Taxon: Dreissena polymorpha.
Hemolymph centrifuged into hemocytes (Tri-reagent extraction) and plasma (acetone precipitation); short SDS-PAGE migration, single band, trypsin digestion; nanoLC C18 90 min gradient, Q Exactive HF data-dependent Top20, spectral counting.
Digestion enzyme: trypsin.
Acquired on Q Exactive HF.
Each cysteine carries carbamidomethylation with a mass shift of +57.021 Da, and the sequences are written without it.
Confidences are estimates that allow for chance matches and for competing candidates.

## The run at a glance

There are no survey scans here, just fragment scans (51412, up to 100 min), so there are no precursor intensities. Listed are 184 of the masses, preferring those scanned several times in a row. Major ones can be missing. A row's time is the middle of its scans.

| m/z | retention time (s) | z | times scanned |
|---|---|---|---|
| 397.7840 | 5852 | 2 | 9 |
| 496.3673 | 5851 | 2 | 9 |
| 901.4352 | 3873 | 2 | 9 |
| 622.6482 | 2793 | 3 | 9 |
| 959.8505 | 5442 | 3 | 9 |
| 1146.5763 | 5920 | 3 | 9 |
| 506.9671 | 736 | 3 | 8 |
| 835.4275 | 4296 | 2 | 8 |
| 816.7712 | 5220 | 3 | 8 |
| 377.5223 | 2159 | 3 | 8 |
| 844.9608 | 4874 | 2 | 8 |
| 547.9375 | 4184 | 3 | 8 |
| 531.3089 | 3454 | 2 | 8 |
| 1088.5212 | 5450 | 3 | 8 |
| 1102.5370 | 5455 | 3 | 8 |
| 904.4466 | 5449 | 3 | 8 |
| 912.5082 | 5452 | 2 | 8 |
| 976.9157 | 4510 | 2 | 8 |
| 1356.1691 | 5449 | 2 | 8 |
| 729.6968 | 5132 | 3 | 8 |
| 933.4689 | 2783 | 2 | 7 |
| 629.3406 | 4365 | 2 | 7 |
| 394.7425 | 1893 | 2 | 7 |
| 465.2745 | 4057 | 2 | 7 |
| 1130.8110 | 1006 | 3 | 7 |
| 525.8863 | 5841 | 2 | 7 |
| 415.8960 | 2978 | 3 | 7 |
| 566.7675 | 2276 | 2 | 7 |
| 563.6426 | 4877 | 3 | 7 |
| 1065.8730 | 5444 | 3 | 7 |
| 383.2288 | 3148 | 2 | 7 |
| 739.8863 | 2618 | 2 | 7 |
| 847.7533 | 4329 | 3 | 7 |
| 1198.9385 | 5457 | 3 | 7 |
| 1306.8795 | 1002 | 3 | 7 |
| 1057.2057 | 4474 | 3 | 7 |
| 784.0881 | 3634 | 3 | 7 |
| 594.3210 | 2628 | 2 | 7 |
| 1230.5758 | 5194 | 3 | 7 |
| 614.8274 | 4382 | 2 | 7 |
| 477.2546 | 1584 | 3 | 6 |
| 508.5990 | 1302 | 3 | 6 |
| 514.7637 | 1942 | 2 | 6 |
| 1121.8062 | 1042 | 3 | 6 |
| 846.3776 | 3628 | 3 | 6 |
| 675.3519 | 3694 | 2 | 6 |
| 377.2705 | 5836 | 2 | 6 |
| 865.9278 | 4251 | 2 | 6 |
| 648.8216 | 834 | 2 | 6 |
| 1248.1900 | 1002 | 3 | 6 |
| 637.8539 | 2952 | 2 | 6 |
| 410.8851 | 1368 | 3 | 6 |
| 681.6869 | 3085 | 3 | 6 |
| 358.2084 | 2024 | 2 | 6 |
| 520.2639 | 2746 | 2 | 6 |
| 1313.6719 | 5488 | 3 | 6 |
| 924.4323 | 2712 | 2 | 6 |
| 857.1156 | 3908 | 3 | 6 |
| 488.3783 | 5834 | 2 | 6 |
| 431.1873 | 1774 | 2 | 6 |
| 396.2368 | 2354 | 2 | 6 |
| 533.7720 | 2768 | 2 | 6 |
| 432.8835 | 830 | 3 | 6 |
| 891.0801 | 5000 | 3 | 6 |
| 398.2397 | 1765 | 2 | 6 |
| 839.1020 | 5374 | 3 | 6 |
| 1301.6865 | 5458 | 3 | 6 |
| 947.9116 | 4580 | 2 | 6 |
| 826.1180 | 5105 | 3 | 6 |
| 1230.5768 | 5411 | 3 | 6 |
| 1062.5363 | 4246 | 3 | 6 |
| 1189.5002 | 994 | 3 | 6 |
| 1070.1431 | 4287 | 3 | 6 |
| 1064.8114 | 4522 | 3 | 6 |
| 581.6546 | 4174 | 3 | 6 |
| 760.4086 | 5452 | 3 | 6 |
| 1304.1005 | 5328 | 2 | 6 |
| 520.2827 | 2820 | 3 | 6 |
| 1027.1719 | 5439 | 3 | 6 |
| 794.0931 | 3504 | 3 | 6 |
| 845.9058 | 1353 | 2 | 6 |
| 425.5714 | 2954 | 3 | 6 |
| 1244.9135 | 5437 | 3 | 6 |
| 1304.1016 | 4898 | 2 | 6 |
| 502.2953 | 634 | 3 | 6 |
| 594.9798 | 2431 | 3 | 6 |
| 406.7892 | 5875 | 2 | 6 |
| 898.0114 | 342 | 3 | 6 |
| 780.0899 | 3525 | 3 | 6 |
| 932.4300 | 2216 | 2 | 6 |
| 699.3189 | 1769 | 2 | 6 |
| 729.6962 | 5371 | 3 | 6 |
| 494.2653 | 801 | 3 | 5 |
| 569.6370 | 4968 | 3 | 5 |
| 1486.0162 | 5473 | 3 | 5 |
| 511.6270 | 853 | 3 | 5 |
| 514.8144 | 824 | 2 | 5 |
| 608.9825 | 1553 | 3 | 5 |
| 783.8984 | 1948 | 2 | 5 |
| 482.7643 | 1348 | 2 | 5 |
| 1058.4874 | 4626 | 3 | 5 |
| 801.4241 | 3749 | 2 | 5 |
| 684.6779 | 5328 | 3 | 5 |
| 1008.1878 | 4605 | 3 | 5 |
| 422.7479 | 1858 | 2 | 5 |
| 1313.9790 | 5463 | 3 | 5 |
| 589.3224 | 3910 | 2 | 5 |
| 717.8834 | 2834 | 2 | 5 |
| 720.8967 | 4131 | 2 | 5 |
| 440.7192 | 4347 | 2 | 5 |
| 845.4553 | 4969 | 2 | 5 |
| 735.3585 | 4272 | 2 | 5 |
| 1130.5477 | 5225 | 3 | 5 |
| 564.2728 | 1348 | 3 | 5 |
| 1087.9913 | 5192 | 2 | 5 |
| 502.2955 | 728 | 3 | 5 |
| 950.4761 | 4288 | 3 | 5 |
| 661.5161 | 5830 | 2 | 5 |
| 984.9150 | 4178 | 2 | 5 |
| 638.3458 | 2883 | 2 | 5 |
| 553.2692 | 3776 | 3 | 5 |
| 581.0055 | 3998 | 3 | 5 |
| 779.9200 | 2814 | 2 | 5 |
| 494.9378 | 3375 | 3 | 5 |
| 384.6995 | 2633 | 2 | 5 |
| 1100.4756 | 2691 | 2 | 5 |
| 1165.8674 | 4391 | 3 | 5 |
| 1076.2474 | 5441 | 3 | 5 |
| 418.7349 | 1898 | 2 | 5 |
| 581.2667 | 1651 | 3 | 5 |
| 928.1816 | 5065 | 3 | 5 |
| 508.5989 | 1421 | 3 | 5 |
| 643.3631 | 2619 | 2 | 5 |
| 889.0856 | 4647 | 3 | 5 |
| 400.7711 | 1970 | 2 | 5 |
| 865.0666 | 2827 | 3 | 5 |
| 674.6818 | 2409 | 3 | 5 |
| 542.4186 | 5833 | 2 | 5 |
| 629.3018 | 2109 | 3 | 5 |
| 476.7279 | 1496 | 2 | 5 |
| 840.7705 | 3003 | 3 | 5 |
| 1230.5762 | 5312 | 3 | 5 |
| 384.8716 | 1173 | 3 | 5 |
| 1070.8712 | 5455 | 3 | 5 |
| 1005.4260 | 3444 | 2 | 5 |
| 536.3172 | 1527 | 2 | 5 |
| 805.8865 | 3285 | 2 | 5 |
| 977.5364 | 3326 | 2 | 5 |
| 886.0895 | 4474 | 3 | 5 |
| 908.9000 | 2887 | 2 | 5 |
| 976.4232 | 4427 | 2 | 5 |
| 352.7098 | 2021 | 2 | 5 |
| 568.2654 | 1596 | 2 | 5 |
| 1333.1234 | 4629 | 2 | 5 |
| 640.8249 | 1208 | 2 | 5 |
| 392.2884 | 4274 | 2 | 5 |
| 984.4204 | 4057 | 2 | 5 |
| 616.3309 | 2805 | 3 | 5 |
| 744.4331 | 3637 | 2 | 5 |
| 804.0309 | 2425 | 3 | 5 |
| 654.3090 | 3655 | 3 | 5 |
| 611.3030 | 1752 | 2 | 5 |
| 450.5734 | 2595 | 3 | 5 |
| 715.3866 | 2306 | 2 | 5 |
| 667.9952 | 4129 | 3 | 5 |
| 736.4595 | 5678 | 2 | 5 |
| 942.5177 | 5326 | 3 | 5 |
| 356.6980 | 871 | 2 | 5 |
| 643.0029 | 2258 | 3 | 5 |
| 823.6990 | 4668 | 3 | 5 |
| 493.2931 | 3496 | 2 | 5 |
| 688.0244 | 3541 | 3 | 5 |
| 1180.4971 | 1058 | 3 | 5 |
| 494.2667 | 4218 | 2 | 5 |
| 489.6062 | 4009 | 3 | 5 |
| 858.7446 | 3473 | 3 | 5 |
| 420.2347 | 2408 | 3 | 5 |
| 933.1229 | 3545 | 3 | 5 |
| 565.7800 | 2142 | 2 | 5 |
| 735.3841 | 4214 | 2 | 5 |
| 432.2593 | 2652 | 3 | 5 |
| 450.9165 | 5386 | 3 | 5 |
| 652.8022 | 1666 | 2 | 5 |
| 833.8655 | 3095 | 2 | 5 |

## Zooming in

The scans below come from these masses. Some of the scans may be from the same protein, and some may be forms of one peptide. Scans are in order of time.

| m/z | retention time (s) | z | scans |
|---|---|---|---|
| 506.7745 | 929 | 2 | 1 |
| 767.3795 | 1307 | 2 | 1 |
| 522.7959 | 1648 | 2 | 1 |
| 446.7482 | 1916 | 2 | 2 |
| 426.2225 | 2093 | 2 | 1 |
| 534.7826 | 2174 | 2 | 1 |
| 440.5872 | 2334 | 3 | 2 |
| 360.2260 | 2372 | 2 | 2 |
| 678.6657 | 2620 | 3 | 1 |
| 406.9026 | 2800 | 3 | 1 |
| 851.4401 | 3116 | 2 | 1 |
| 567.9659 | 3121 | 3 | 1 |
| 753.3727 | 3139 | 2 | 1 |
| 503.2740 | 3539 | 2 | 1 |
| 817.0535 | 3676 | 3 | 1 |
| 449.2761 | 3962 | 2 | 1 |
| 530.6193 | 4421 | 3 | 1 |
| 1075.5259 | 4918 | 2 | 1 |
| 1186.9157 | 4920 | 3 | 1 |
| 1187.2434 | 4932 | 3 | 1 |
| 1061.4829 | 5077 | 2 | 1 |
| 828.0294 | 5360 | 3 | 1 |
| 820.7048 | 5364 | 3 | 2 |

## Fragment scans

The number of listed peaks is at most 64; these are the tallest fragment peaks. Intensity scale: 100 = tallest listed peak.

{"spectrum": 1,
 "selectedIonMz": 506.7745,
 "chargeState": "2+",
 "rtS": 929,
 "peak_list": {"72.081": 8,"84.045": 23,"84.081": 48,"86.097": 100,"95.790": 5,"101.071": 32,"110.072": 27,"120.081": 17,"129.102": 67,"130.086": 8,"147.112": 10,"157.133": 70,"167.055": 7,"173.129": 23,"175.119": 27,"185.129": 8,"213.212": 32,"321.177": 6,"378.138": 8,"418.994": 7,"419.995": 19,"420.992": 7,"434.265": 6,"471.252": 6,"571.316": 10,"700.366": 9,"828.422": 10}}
Top candidate: AIQEHLSSK (secure)
Peaks accounted for: y1 147.11, y3 321.18, y4 434.27, y5 571.32, y6 700.37, y7 828.42, y8++ 471.25, b2 185.13, y1-H2O 129.10, y1-NH3 130.09, a2 157.13, Imm-E-H2O 84.05, Imm-K-NH3 84.08, Imm-L/I 86.10, Imm-Q 101.07, Imm-H 110.07

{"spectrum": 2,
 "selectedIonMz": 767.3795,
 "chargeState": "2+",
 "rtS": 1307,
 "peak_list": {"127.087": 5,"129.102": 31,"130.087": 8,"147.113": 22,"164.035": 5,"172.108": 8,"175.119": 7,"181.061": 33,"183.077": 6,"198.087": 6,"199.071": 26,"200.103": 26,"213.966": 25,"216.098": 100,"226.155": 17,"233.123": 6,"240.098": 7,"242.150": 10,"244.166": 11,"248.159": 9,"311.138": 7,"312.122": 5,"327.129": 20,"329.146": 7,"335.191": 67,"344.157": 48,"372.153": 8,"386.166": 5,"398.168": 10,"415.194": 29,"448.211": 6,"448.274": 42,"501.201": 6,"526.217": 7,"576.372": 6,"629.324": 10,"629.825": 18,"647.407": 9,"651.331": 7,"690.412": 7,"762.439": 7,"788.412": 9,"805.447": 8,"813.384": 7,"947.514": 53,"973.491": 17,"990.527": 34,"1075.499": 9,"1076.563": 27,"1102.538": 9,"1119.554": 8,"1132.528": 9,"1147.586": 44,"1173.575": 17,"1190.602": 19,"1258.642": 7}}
Top candidate: SQQAEGQDAK[Carbamyl]ISTK (favoured)
Peaks accounted for: y1 147.11, y2 248.16, y3 335.19, y4 448.27, y6 690.41, y7 805.45, y9 990.53, y10 1119.55, y11 1190.60, b2 216.10, b3 344.16, b4 415.19, y1-H2O 129.10, y1-NH3 130.09, y7-NH3 788.41, y9-NH3 973.49, y10-NH3 1102.54, y11-NH3 1173.58, y12-NH3++ 651.33, b2-H2O 198.09, b2-NH3 199.07, b3-NH3 327.13, b4-NH3 398.17, b5-H2O 526.22, internal-QA-CO 172.11, internal-QA 200.10, internal-QAE 329.15, internal-GQDA 372.15, internal-QAEG 386.17

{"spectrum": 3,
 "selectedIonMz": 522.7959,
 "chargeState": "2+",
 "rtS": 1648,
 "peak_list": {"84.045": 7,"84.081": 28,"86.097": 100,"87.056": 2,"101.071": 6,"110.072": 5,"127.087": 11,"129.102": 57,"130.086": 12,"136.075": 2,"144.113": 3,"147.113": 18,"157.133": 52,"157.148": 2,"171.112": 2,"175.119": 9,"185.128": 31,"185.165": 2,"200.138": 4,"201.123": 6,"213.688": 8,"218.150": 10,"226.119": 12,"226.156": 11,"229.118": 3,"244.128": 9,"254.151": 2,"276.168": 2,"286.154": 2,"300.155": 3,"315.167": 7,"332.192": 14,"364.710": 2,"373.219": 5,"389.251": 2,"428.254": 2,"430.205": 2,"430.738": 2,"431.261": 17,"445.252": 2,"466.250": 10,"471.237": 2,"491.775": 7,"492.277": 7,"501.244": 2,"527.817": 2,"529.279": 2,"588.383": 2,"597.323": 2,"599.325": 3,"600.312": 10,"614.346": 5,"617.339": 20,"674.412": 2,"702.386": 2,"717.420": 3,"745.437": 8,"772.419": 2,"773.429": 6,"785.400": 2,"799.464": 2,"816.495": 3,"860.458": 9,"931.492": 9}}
Top candidate: IADKWVNAK (secure)
Peaks accounted for: y1 147.11, y2 218.15, y3 332.19, y4 431.26, y5 617.34, y6 745.44, y6++ 373.22, y7 860.46, y7++ 430.74, y8 931.49, y8++ 466.25, b2 185.13, b3 300.16, b4 428.25, y1-H2O 129.10, y1-NH3 130.09, y2-H2O 200.14, y2-NH3 201.12, y3-NH3 315.17, y5-NH3 600.31, y6-NH3++ 364.71, a2 157.13, internal-DK 244.13, internal-WV 286.15, internal-DKW 430.21, internal-WVNA 471.24, internal-ADKW 501.24, internal-DKWV 529.28, Imm-K-NH3 84.08, Imm-L/I 86.10, Imm-N 87.06

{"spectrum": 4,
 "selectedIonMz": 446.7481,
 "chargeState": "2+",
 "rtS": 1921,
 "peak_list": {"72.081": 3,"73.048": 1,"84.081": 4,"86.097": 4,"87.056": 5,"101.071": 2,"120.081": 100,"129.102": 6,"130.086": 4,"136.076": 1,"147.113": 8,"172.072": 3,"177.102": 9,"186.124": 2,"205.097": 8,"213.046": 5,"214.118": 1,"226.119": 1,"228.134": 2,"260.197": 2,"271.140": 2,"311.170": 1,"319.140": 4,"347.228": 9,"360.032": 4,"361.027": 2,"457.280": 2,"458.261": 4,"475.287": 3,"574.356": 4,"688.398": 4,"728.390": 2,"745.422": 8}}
Top candidate: FGNVQSIK (secure)
Peaks accounted for: y1 147.11, y2 260.20, y3 347.23, y4 475.29, y5 574.36, y6 688.40, y7 745.42, b2 205.10, b3 319.14, y1-H2O 129.10, y1-NH3 130.09, y4-H2O 457.28, y4-NH3 458.26, y7-NH3 728.39, a2 177.10, internal-GN 172.07, internal-NV-CO 186.12, internal-NV 214.12, internal-VQ 228.13, internal-GNV 271.14, Imm-V 72.08, Imm-K-NH3 84.08, Imm-L/I 86.10, Imm-N 87.06, Imm-Q 101.07, Imm-F 120.08

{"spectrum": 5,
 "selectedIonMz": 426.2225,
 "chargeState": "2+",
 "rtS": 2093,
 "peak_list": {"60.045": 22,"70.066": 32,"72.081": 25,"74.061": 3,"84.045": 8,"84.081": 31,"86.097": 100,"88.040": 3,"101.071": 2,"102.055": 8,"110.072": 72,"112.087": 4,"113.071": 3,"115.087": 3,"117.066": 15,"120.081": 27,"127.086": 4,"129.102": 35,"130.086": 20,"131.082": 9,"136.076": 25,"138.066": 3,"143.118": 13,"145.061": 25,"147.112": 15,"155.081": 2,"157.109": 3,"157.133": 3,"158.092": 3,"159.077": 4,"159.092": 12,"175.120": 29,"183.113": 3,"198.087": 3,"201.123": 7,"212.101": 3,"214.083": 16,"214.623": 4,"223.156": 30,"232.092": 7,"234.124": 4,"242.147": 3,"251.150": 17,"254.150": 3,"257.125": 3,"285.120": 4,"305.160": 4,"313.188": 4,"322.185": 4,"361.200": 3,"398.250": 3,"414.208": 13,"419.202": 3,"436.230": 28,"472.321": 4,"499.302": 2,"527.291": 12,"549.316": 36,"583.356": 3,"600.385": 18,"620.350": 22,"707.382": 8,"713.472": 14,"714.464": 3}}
Top candidate: SGSALNFR (secure)
Peaks accounted for: y1 175.12, y2 322.19, y3 436.23, y4 549.32, y5 620.35, y6 707.38, b2 145.06, b3 232.09, y1-H2O 157.11, y1-NH3 158.09, y2-NH3 305.16, y3-NH3 419.20, b3-H2O 214.08, b4-H2O 285.12, a1 60.05, a2 117.07, internal-SA-CO 131.08, internal-SA 159.08, Imm-L/I 86.10, Imm-R-NH3 112.09, Imm-F 120.08

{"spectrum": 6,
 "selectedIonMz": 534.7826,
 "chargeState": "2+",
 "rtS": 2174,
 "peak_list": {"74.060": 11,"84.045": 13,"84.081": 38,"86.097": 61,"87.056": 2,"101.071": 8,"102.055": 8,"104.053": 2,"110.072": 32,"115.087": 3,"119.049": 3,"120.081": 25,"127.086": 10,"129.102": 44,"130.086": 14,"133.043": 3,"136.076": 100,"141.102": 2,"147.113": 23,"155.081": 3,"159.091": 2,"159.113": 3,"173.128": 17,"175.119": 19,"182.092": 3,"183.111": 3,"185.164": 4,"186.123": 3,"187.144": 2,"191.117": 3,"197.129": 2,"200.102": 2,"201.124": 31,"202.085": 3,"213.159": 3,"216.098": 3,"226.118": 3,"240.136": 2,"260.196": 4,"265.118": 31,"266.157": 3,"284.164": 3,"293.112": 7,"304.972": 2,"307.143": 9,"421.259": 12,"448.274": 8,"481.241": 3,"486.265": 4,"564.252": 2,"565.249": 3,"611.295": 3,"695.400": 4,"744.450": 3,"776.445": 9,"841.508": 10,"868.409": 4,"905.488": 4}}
Top candidate: YENTLSTIK (favoured)
Peaks accounted for: y1 147.11, y2 260.20, y4 448.27, y7 776.45, y8 905.49, b2 293.11, y1-H2O 129.10, y1-NH3 130.09, a2 265.12, internal-LS-CO 173.13, internal-LS-H2O 183.11, internal-LS 201.12, internal-NT 216.10, Imm-T 74.06, Imm-E-H2O 84.05, Imm-K-NH3 84.08, Imm-L/I 86.10, Imm-N 87.06, Imm-E 102.06, Imm-Y 136.08

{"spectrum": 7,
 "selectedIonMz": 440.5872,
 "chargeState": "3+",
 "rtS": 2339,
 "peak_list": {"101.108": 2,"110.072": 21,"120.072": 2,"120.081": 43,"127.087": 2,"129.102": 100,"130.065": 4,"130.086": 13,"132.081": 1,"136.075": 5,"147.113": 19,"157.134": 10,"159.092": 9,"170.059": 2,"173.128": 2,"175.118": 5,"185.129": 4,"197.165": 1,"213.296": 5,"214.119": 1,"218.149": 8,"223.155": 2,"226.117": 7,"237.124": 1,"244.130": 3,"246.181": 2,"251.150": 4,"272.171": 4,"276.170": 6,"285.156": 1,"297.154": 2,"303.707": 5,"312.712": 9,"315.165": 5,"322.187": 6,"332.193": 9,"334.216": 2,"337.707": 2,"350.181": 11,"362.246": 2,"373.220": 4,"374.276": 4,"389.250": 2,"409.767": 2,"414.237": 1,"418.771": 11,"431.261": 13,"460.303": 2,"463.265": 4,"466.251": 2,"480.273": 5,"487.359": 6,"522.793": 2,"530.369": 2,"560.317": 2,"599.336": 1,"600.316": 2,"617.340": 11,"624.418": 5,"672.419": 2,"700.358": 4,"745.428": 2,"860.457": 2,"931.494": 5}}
Relative to scan 3, this peptide measures about 275.16 Da heavier. Recurring here: scan 3's y3, y4, y5, y6, y6++, y7, y8 and y8++.
Top candidate: FKIADKWVNAK (secure)
Peaks accounted for: y1 147.11, y2 218.15, y3 332.19, y4 431.26, y5 617.34, y6 745.43, y6++ 373.22, y7 860.46, y8 931.49, y8++ 466.25, y9++ 522.79, b2 276.17, b3 389.25, y1-H2O 129.10, y1-NH3 130.09, y3-NH3 315.17, y4-NH3 414.24, y5-NH3 600.32, internal-VNA 285.16, Imm-K 101.11, Imm-F 120.08, Imm-W 159.09

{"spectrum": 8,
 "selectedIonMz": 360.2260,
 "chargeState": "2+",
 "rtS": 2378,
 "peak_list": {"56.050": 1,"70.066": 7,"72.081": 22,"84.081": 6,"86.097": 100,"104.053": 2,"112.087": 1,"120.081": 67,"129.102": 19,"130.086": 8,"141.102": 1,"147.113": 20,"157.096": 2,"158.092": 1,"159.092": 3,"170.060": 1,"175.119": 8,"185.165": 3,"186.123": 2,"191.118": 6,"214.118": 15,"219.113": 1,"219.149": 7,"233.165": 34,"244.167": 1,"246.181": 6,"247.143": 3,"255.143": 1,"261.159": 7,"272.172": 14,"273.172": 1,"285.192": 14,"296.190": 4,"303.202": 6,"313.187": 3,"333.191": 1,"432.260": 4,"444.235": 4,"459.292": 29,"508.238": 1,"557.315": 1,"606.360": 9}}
Top candidate: LFVGGVK (probable)
Peaks accounted for: y1 147.11, y2 246.18, y3 303.20, y5 459.29, y6 606.36, b2 261.16, y1-H2O 129.10, y1-NH3 130.09, y3-H2O 285.19, a2 233.17, internal-VG 157.10, internal-VGG 214.12, internal-FV-CO 219.15, internal-FV 247.14, internal-VGGV 313.19, Imm-V 72.08, Imm-K-NH3 84.08, Imm-L/I 86.10, Imm-F 120.08

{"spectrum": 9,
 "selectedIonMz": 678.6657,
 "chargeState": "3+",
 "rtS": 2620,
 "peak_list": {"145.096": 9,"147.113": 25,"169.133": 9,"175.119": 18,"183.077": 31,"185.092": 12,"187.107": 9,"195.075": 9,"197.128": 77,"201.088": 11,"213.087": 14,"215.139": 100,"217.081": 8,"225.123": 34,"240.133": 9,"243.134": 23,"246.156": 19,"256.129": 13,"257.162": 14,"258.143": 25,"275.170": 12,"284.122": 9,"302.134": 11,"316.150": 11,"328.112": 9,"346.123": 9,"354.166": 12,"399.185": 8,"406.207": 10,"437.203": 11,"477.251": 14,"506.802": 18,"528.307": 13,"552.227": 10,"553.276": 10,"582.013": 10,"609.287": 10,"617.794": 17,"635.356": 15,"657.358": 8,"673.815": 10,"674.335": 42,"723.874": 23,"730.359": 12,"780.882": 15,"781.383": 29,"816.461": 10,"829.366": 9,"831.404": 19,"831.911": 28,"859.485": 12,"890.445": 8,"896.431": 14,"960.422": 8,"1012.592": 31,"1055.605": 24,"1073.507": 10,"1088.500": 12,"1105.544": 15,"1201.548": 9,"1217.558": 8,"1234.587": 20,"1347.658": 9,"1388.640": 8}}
Top candidate: ELQ[Deamidated]TTIEEEQRNVSEAR selected as M+1 (probable)
Peaks accounted for: y1 175.12, y2 246.16, y10++ 609.29, y11++ 673.82, y12++ 730.36, y13++ 780.88, y14++ 831.40, b2 243.13, b2-H2O 225.12, b3-H2O 354.17, a2 215.14, internal-VSE 316.15, y13++ iso1 781.38, y14++ iso1 831.91

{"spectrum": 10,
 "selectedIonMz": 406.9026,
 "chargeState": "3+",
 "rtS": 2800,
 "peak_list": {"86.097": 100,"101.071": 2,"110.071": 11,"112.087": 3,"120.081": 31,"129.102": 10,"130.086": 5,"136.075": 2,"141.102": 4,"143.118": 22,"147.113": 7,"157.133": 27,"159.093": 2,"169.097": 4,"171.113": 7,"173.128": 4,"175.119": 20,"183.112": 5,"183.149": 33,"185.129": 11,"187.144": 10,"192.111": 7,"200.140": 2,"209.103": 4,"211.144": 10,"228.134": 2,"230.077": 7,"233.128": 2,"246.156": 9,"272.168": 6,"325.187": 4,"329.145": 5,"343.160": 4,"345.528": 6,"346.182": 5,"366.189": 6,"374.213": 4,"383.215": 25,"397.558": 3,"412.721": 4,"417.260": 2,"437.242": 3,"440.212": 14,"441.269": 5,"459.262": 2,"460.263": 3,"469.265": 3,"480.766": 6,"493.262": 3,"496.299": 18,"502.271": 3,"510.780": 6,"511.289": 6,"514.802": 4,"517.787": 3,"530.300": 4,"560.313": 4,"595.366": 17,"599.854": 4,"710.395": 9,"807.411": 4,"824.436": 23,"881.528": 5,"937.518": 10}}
Top candidate: IAPLNDVIHAR (secure)
Peaks accounted for: y1 175.12, y2 246.16, y3 383.22, y3++ 192.11, y4 496.30, y5 595.37, y6 710.40, y7 824.44, y7++ 412.72, y8 937.52, y8++ 469.27, y9++ 517.79, y9+++ 345.53, b2 185.13, y3-NH3 366.19, y7-NH3 807.41, y8-H2O++ 460.26, a2 157.13, internal-AP-CO 141.10, internal-AP 169.10, internal-PL-CO 183.15, internal-LN-CO 200.14, internal-HA 209.10, internal-PL 211.14, internal-LN 228.13, internal-ND 230.08, internal-PLN 325.19, internal-NDV 329.15, internal-LND 343.16, internal-PLND 440.21, Imm-L/I 86.10, Imm-H 110.07, Imm-R-NH3 112.09

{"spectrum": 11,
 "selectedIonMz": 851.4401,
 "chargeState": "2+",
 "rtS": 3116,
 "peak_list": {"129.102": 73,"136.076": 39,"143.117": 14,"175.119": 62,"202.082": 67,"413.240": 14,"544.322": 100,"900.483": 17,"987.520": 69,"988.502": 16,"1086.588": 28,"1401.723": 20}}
Top candidate: SNVTDVVSQIDPSGKR (probable)
Peaks accounted for: y1 175.12, y5 544.32, y8 900.48, y9 987.52, y10 1086.59, y13 1401.72, b2 202.08

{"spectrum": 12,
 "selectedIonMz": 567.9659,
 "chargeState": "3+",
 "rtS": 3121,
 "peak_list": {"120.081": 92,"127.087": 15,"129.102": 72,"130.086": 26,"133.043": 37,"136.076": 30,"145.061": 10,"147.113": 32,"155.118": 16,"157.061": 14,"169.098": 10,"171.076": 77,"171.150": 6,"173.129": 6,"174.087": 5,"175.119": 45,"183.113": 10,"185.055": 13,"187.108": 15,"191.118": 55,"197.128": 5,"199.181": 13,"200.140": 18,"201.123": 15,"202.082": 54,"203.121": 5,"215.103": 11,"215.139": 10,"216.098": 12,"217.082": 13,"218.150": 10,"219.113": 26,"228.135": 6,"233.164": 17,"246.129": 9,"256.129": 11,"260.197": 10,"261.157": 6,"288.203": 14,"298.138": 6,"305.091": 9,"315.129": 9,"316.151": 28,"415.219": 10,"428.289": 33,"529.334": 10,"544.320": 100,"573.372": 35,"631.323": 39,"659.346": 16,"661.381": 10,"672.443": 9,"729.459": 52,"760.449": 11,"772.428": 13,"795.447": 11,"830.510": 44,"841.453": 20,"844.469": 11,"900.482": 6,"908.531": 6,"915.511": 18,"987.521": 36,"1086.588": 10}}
Same neutral mass as scan 11, at another charge and at about the same time. The peaks in common include scan 11's b2, y1, y5, y8, y9 and y10.
Top candidate: SNVTDVVSQIDPSGKR (secure)
Peaks accounted for: y1 175.12, y5 544.32, y6 659.35, y7 772.43, y8 900.48, y9 987.52, y10 1086.59, b2 202.08, b2-NH3 185.06, a2 174.09, internal-VTD-H2O 298.14, internal-VTD 316.15, internal-VTDV 415.22

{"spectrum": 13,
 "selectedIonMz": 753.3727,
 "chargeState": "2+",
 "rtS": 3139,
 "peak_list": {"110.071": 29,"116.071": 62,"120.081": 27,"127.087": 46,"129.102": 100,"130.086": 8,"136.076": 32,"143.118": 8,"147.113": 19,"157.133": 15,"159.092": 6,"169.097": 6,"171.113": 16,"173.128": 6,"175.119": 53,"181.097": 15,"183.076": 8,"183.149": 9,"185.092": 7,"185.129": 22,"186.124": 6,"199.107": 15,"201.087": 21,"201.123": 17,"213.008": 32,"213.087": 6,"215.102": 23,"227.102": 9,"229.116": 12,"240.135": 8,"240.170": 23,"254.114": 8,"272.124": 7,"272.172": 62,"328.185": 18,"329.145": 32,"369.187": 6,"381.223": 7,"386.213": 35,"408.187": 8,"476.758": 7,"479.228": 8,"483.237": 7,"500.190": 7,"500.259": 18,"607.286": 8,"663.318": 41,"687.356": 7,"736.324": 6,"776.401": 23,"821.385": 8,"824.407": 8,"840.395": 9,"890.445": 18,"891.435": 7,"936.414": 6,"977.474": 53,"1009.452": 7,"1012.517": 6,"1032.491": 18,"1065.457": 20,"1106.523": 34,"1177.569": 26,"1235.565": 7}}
Top candidate: VDLAESNLYNPNR selected as M+1 (secure)
Peaks accounted for: y1 175.12, y3 386.21, y4 500.26, y5 663.32, y6 776.40, y7 890.45, y8 977.47, y9 1106.52, y10 1177.57, b2 215.10, b3 328.19, y3-NH3 369.19, y4-NH3 483.24, b8-H2O 824.41, Imm-Y 136.08

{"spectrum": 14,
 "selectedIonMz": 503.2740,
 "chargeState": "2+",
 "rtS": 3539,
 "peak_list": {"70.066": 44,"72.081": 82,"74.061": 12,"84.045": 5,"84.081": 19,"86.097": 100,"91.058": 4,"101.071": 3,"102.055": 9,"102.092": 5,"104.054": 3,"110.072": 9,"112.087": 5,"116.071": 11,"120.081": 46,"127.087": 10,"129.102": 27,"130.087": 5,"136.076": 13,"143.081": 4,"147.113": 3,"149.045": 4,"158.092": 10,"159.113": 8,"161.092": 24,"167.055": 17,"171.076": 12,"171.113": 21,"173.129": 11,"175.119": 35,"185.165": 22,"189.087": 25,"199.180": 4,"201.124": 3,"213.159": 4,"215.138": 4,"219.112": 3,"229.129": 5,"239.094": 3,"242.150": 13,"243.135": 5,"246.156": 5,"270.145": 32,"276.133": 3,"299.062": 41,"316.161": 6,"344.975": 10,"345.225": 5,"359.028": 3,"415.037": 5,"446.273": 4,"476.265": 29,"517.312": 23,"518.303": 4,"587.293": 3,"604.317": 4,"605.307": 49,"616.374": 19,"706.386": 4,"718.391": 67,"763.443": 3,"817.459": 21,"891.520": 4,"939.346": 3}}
Top candidate: TSVLEMVAR (secure)
Peaks accounted for: y1 175.12, y2 246.16, y3 345.23, y4 476.27, y5 605.31, y6 718.39, y7 817.46, b2 189.09, y1-NH3 158.09, y2-NH3 229.13, y5-H2O 587.29, b2-H2O 171.08, b3-H2O 270.15, a1 74.06, a2 161.09, internal-VA 171.11, internal-VL-CO 185.17, internal-VL 213.16, internal-LE-CO 215.14, internal-LE 243.14, Imm-V 72.08, Imm-E-H2O 84.05, Imm-L/I 86.10, Imm-E 102.06, Imm-M 104.05, Imm-R-NH3 112.09

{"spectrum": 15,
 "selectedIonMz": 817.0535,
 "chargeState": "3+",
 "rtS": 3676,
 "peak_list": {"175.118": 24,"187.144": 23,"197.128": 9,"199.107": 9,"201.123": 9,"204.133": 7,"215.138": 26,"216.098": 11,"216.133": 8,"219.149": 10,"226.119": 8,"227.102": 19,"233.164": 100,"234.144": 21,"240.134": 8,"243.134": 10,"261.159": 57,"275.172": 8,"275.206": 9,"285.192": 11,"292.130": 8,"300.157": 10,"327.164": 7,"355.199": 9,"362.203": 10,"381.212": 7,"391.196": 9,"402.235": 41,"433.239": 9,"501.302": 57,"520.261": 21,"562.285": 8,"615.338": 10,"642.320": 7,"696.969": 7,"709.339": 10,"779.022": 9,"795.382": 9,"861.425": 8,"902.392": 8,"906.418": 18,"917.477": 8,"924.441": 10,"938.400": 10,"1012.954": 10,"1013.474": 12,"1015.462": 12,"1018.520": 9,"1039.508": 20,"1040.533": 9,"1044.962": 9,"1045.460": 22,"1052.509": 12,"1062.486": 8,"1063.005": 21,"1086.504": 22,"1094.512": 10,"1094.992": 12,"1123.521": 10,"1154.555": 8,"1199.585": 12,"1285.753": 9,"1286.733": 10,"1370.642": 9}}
Top candidate: LFVGGVKDDM[Oxidation]SEDMIREEFSK selected as M+1 (probable)
Peaks accounted for: y2 234.14, y3 381.21, y8 1039.51, y8++ 520.26, y9 1154.56, y11 1370.64, y15++ 938.40, y18++ 1044.96, y19++ 1094.51, y20+++ 779.02, b2 261.16, y2-H2O 216.13, a2 233.16, p-CH4SO+++ 795.38, internal-GVK 285.19, y18++ iso1 1045.46

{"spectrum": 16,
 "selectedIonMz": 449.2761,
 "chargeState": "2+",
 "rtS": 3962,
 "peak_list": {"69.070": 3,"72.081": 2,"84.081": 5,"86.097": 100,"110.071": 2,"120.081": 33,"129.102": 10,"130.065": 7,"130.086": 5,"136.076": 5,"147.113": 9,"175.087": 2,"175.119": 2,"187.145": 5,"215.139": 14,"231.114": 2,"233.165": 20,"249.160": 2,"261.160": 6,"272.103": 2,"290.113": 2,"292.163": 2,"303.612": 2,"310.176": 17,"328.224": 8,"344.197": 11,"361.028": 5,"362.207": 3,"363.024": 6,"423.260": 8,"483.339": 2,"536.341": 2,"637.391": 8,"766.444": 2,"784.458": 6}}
Top candidate: IFTLLYK (secure)
Peaks accounted for: y1 147.11, y2 310.18, y3 423.26, y4 536.34, y5 637.39, y6 784.46, b2 261.16, b3 362.21, y1-H2O 129.10, y1-NH3 130.09, y2-H2O 292.16, y6-H2O 766.44, b3-H2O 344.20, a2 233.17, internal-TL-CO 187.15, internal-TL 215.14, internal-TLL 328.22, Imm-K-NH3 84.08, Imm-L/I 86.10, Imm-F 120.08, Imm-Y 136.08

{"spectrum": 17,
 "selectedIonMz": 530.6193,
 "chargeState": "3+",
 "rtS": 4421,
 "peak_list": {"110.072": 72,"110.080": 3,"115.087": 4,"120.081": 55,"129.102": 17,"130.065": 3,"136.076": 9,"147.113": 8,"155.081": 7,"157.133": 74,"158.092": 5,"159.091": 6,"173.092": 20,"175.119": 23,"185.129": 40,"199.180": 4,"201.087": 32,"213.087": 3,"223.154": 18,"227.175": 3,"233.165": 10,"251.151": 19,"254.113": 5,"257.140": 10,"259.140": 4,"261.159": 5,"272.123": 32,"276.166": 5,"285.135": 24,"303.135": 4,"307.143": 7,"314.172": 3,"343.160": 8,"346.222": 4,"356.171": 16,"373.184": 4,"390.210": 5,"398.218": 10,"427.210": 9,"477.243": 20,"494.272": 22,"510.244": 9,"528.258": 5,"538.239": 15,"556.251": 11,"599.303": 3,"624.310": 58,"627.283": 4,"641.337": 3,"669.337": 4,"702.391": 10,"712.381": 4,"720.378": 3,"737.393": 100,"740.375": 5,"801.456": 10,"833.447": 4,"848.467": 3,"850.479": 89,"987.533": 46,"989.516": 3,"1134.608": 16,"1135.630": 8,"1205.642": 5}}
Top candidate: LAEAAFHLLFSNTR (secure)
Peaks accounted for: y1 175.12, y2 276.17, y3 390.21, y4 477.24, y5 624.31, y6 737.39, y7 850.48, y8 987.53, y8++ 494.27, y9 1134.61, y10 1205.64, b2 185.13, b3 314.17, b7 740.38, y1-NH3 158.09, y2-NH3 259.14, y3-NH3 373.18, y7-NH3 833.45, a2 157.13, a7 712.38, internal-AE-CO 173.09, internal-LL-CO 199.18, internal-AE 201.09, internal-HL-CO 223.15, internal-LL 227.18, internal-LF-CO 233.17, internal-HL 251.15, internal-AEA-H2O 254.11, internal-FH-CO 257.14, internal-LF 261.16, internal-AEA 272.12, internal-FH 285.14, internal-AEAA 343.16, internal-AFH 356.17, internal-FHL 398.22, internal-AAFH 427.21, Imm-H 110.07, Imm-F 120.08

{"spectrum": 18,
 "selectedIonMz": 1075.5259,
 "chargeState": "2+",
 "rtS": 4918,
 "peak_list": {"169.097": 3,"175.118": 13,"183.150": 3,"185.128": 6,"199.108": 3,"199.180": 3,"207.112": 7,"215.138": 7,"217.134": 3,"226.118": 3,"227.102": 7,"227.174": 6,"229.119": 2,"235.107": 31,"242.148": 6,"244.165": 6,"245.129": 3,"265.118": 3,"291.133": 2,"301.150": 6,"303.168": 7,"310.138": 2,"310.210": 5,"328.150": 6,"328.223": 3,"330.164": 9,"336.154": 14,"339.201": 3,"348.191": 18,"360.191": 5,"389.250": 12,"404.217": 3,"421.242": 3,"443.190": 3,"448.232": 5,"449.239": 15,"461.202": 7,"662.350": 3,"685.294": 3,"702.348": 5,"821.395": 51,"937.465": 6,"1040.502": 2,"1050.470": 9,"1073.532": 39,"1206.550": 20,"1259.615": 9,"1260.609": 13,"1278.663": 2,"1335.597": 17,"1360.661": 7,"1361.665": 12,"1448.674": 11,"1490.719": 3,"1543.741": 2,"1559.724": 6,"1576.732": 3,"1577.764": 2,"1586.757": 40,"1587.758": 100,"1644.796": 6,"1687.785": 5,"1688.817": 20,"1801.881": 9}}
Top candidate: IDTMLQLEGVNDPFELCR (probable)
Peaks accounted for: y1 175.12, y3 448.23, y6 821.40, y8 1050.47, y10 1206.55, y11 1335.60, y12 1448.67, y13 1576.73, b2 229.12, b3 330.16, b4 461.20, b6 702.35, y13-NH3 1559.72, b4-H2O 443.19

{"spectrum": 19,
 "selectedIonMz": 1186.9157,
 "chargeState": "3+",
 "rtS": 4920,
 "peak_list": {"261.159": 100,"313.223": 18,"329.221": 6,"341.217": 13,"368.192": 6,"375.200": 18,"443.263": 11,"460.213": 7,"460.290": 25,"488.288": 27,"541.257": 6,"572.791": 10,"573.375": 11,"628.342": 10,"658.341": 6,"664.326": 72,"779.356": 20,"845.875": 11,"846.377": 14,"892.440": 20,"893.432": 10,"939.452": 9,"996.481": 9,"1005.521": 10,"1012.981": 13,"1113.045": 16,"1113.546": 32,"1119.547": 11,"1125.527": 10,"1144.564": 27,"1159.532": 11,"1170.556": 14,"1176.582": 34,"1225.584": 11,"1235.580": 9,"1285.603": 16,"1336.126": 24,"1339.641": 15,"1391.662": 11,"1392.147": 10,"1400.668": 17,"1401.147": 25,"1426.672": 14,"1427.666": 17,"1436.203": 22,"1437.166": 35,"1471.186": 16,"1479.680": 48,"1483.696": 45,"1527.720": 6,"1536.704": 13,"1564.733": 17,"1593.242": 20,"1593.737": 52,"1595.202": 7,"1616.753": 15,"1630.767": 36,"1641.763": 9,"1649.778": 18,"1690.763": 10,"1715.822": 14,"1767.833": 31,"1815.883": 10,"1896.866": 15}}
Top candidate: IFLGGLSAETTEDSIKEHFGSYGNIIDCVVMR (secure)
Peaks accounted for: y5 664.33, y6 779.36, y7 892.44, y8 1005.52, y10 1176.58, y11 1339.64, y12 1426.67, y13 1483.70, y14 1630.77, y15 1767.83, y16 1896.87, y17++ 1012.98, y19++ 1113.05, y20++ 1170.56, y22++ 1285.60, y23++ 1336.13, y26++ 1479.68, y28++ 1564.73, y29++ 1593.24, y30++ 1649.78, b2 261.16, b5 488.29, y24-NH3++ 1392.15, y25-NH3++ 1427.67, y27-NH3++ 1527.72, a5 460.29, internal-NII 341.22, internal-FLGG 375.20, y19++ iso1 1113.55, y29++ iso1 1593.74

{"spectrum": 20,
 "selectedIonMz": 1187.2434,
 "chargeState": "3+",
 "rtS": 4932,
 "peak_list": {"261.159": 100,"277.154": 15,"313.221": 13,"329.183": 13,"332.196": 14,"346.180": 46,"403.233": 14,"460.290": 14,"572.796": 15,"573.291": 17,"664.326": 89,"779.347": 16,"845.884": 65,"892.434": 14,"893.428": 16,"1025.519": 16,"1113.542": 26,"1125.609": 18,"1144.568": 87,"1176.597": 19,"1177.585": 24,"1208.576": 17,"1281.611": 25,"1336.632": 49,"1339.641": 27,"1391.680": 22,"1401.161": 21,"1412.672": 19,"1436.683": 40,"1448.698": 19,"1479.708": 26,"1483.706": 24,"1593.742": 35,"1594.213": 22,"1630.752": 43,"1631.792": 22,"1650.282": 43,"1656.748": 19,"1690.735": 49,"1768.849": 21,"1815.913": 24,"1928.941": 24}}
Top candidate: unidentified

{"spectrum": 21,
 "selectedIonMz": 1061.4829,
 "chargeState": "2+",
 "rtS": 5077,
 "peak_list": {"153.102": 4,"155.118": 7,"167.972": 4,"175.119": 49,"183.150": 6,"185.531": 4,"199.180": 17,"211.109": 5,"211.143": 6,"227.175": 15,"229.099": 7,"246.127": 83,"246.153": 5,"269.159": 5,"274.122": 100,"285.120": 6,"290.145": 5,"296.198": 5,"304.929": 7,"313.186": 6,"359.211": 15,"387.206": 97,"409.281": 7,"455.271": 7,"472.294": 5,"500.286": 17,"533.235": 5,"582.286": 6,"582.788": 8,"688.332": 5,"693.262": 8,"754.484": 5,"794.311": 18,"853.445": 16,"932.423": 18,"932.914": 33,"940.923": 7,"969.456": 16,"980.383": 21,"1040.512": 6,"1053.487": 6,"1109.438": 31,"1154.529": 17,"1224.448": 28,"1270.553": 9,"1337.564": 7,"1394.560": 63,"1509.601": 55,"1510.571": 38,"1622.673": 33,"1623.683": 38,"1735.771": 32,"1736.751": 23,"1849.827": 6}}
Top candidate: CLILLDGLDEWTCNEDR (secure)
Peaks accounted for: y1 175.12, y2 290.15, y4 533.24, y5 693.26, y6 794.31, y7 980.38, y8 1109.44, y9 1224.45, y10 1337.56, y11 1394.56, y12 1509.60, y13 1622.67, y14 1735.77, b2 274.12, b3 387.21, b4 500.29, a2 246.13, a3 359.21, a4 472.29, internal-LI-CO 199.18, internal-LI 227.18, y13 iso1 1623.68

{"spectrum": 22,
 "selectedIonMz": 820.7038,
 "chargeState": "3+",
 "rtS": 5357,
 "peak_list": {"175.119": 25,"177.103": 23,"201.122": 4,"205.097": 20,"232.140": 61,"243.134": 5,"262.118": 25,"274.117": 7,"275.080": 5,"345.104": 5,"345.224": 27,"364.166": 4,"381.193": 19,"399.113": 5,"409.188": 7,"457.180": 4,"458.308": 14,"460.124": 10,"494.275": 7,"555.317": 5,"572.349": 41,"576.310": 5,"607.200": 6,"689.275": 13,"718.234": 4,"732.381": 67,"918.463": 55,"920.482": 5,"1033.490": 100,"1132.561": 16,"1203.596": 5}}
Top candidate: GFGFIEFDDNDAVDWCNLIGR (secure)
Peaks accounted for: y1 175.12, y2 232.14, y3 345.22, y4 458.31, y5 572.35, y6 732.38, y7 918.46, y8 1033.49, y9 1132.56, y10 1203.60, b2 205.10, b3 262.12, b4 409.19, a2 177.10, a4 381.19, internal-IE 243.13, internal-CN 275.08, internal-DDN 345.10

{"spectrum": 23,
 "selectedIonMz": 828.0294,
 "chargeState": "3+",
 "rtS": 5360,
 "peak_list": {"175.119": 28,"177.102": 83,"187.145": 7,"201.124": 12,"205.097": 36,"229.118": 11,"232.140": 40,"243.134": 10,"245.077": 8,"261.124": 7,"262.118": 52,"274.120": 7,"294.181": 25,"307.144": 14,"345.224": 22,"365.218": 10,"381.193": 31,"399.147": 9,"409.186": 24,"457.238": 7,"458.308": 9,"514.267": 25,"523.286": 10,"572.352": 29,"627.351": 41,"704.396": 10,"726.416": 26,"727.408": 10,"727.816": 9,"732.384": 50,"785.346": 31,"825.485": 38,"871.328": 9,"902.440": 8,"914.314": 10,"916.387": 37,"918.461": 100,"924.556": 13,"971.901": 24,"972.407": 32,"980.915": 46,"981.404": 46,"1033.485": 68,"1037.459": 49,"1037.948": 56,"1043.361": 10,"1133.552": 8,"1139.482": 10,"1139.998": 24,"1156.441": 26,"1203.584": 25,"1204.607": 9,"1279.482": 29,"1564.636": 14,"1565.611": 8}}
Compared with scan 22, this peptide measures about 21.98 Da heavier. Shared peaks include that scan's y2, y3, y4, y5, y6, y7, y8 and y10.
Top candidate: GFGFIEFDDNDAVDWCNLIGR and a sodium ion in place of a proton (+21.982 Da), position not fixed by the fragments (probable)
Peaks accounted for: y1 175.12, y2 232.14, y3 345.22, y4 458.31, y5 572.35, y6 732.38, y7 918.46, y8 1033.49, y10 1203.58, y12++ 727.82, y13++ 785.35, y15++ 916.39, y16++ 980.92, y17++ 1037.46, y19++ 1139.48, b2 205.10, b3 262.12, b4 409.19, b11 1279.48, b14 1564.64, y16-H2O++ 971.90, y16-NH3++ 972.41, a2 177.10, a4 381.19, internal-IE 243.13

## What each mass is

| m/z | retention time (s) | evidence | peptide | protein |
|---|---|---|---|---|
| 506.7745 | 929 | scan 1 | AIQEHLSSK | Myosin tail domain-containing protein (A0A9D4MAI0) |
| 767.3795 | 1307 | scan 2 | SQQAEGQDAK[Carbamyl]ISTK (uncertain) | RRM domain-containing protein (A0A9D4S7U8), if the peptide is right |
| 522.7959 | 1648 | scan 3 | IADKWVNAK | RRM domain-containing protein (A0A9D4S7U8) |
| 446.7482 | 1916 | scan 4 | FGNVQSIK | RRM domain-containing protein (A0A9D4S7U8) |
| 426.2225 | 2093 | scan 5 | SGSALNFR | a variant or close relative of TLDc domain-containing protein (A0A9D4JNY0) |
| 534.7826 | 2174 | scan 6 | YENTLSTIK (uncertain) | Uncharacterized protein (A0A9D4DLL6), if the peptide is right |
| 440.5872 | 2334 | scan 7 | FKIADKWVNAK | RRM domain-containing protein (A0A9D4S7U8) |
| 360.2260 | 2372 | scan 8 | LFVGGVK | RRM domain-containing protein (A0A9D4S7U8) |
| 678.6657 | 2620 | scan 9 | ELQ[Deamidated]TTIEEEQRNVSEAR selected as M+1 | Myosin tail domain-containing protein (A0A9D4MAI0) |
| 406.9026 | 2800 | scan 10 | IAPLNDVIHAR | Uncharacterized protein (A0A9D4DLL6) |
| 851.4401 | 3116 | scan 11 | SNVTDVVSQIDPSGKR | Dynamin-like GTPase OPA1, mitochondrial (A0A9D4H466) |
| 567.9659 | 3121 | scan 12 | SNVTDVVSQIDPSGKR | Dynamin-like GTPase OPA1, mitochondrial (A0A9D4H466) |
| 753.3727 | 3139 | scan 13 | VDLAESNLYNPNR selected as M+1 | Dynamin-like GTPase OPA1, mitochondrial (A0A9D4H466) |
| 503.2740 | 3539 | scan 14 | TSVLEMVAR | Dynamin-like GTPase OPA1, mitochondrial (A0A9D4H466) |
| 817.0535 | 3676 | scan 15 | LFVGGVKDDM[Oxidation]SEDMIREEFSK selected as M+1 | RRM domain-containing protein (A0A9D4S7U8) |
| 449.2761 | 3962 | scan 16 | IFTLLYK | TLDc domain-containing protein (A0A9D4JNY0) |
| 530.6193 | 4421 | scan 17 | LAEAAFHLLFSNTR | Uncharacterized protein (A0A9D4DLL6) |
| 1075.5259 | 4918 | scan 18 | IDTMLQLEGVNDPFELCR | Uncharacterized protein (A0A9D4DLL6) |
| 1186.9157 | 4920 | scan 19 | IFLGGLSAETTEDSIKEHFGSYGNIIDCVVMR | RRM domain-containing protein (A0A9D4S7U8) |
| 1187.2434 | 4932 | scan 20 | no label | - |
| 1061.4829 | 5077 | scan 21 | CLILLDGLDEWTCNEDR | Uncharacterized protein (A0A9D4DLL6) |
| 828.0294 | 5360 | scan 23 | GFGFIEFDDNDAVDWCNLIGR + a sodium ion in place of a proton (+21.982 Da) (site open) | RRM domain-containing protein (A0A9D4S7U8) |
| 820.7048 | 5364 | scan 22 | GFGFIEFDDNDAVDWCNLIGR | RRM domain-containing protein (A0A9D4S7U8) |

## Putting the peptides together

- Scans 1 and 9: 2 peptides of Myosin tail domain-containing protein (DPMN_036197, A0A9D4MAI0). These scans cover residues 473-481 and 856-872 of its 1180 residues.
- Scans 3, 4, 7, 8, 15, 19, 22 and 23: 7 peptides of RRM domain-containing protein (DPMN_017848, A0A9D4S7U8). These scans cover residues 74-105, 166-194 and 200-231 of its 386 residues. Scan 2 may belong here too.
- Scans 5 and 16: 2 peptides of TLDc domain-containing protein (DPMN_118903, A0A9D4JNY0) or of its close relatives.
- Scans 10, 17, 18 and 21: 4 peptides of Uncharacterized protein (DPMN_185132, A0A9D4DLL6). These scans cover residues 165-175, 333-349, 383-400 and 504-517 of its 744 residues. Scan 6 may belong here too.
- Scans 11, 12, 13 and 14: 3 peptides of Dynamin-like GTPase OPA1, mitochondrial (DPMN_131210, A0A9D4H466). These scans cover residues 364-372, 508-523 and 531-543 of its 1024 residues.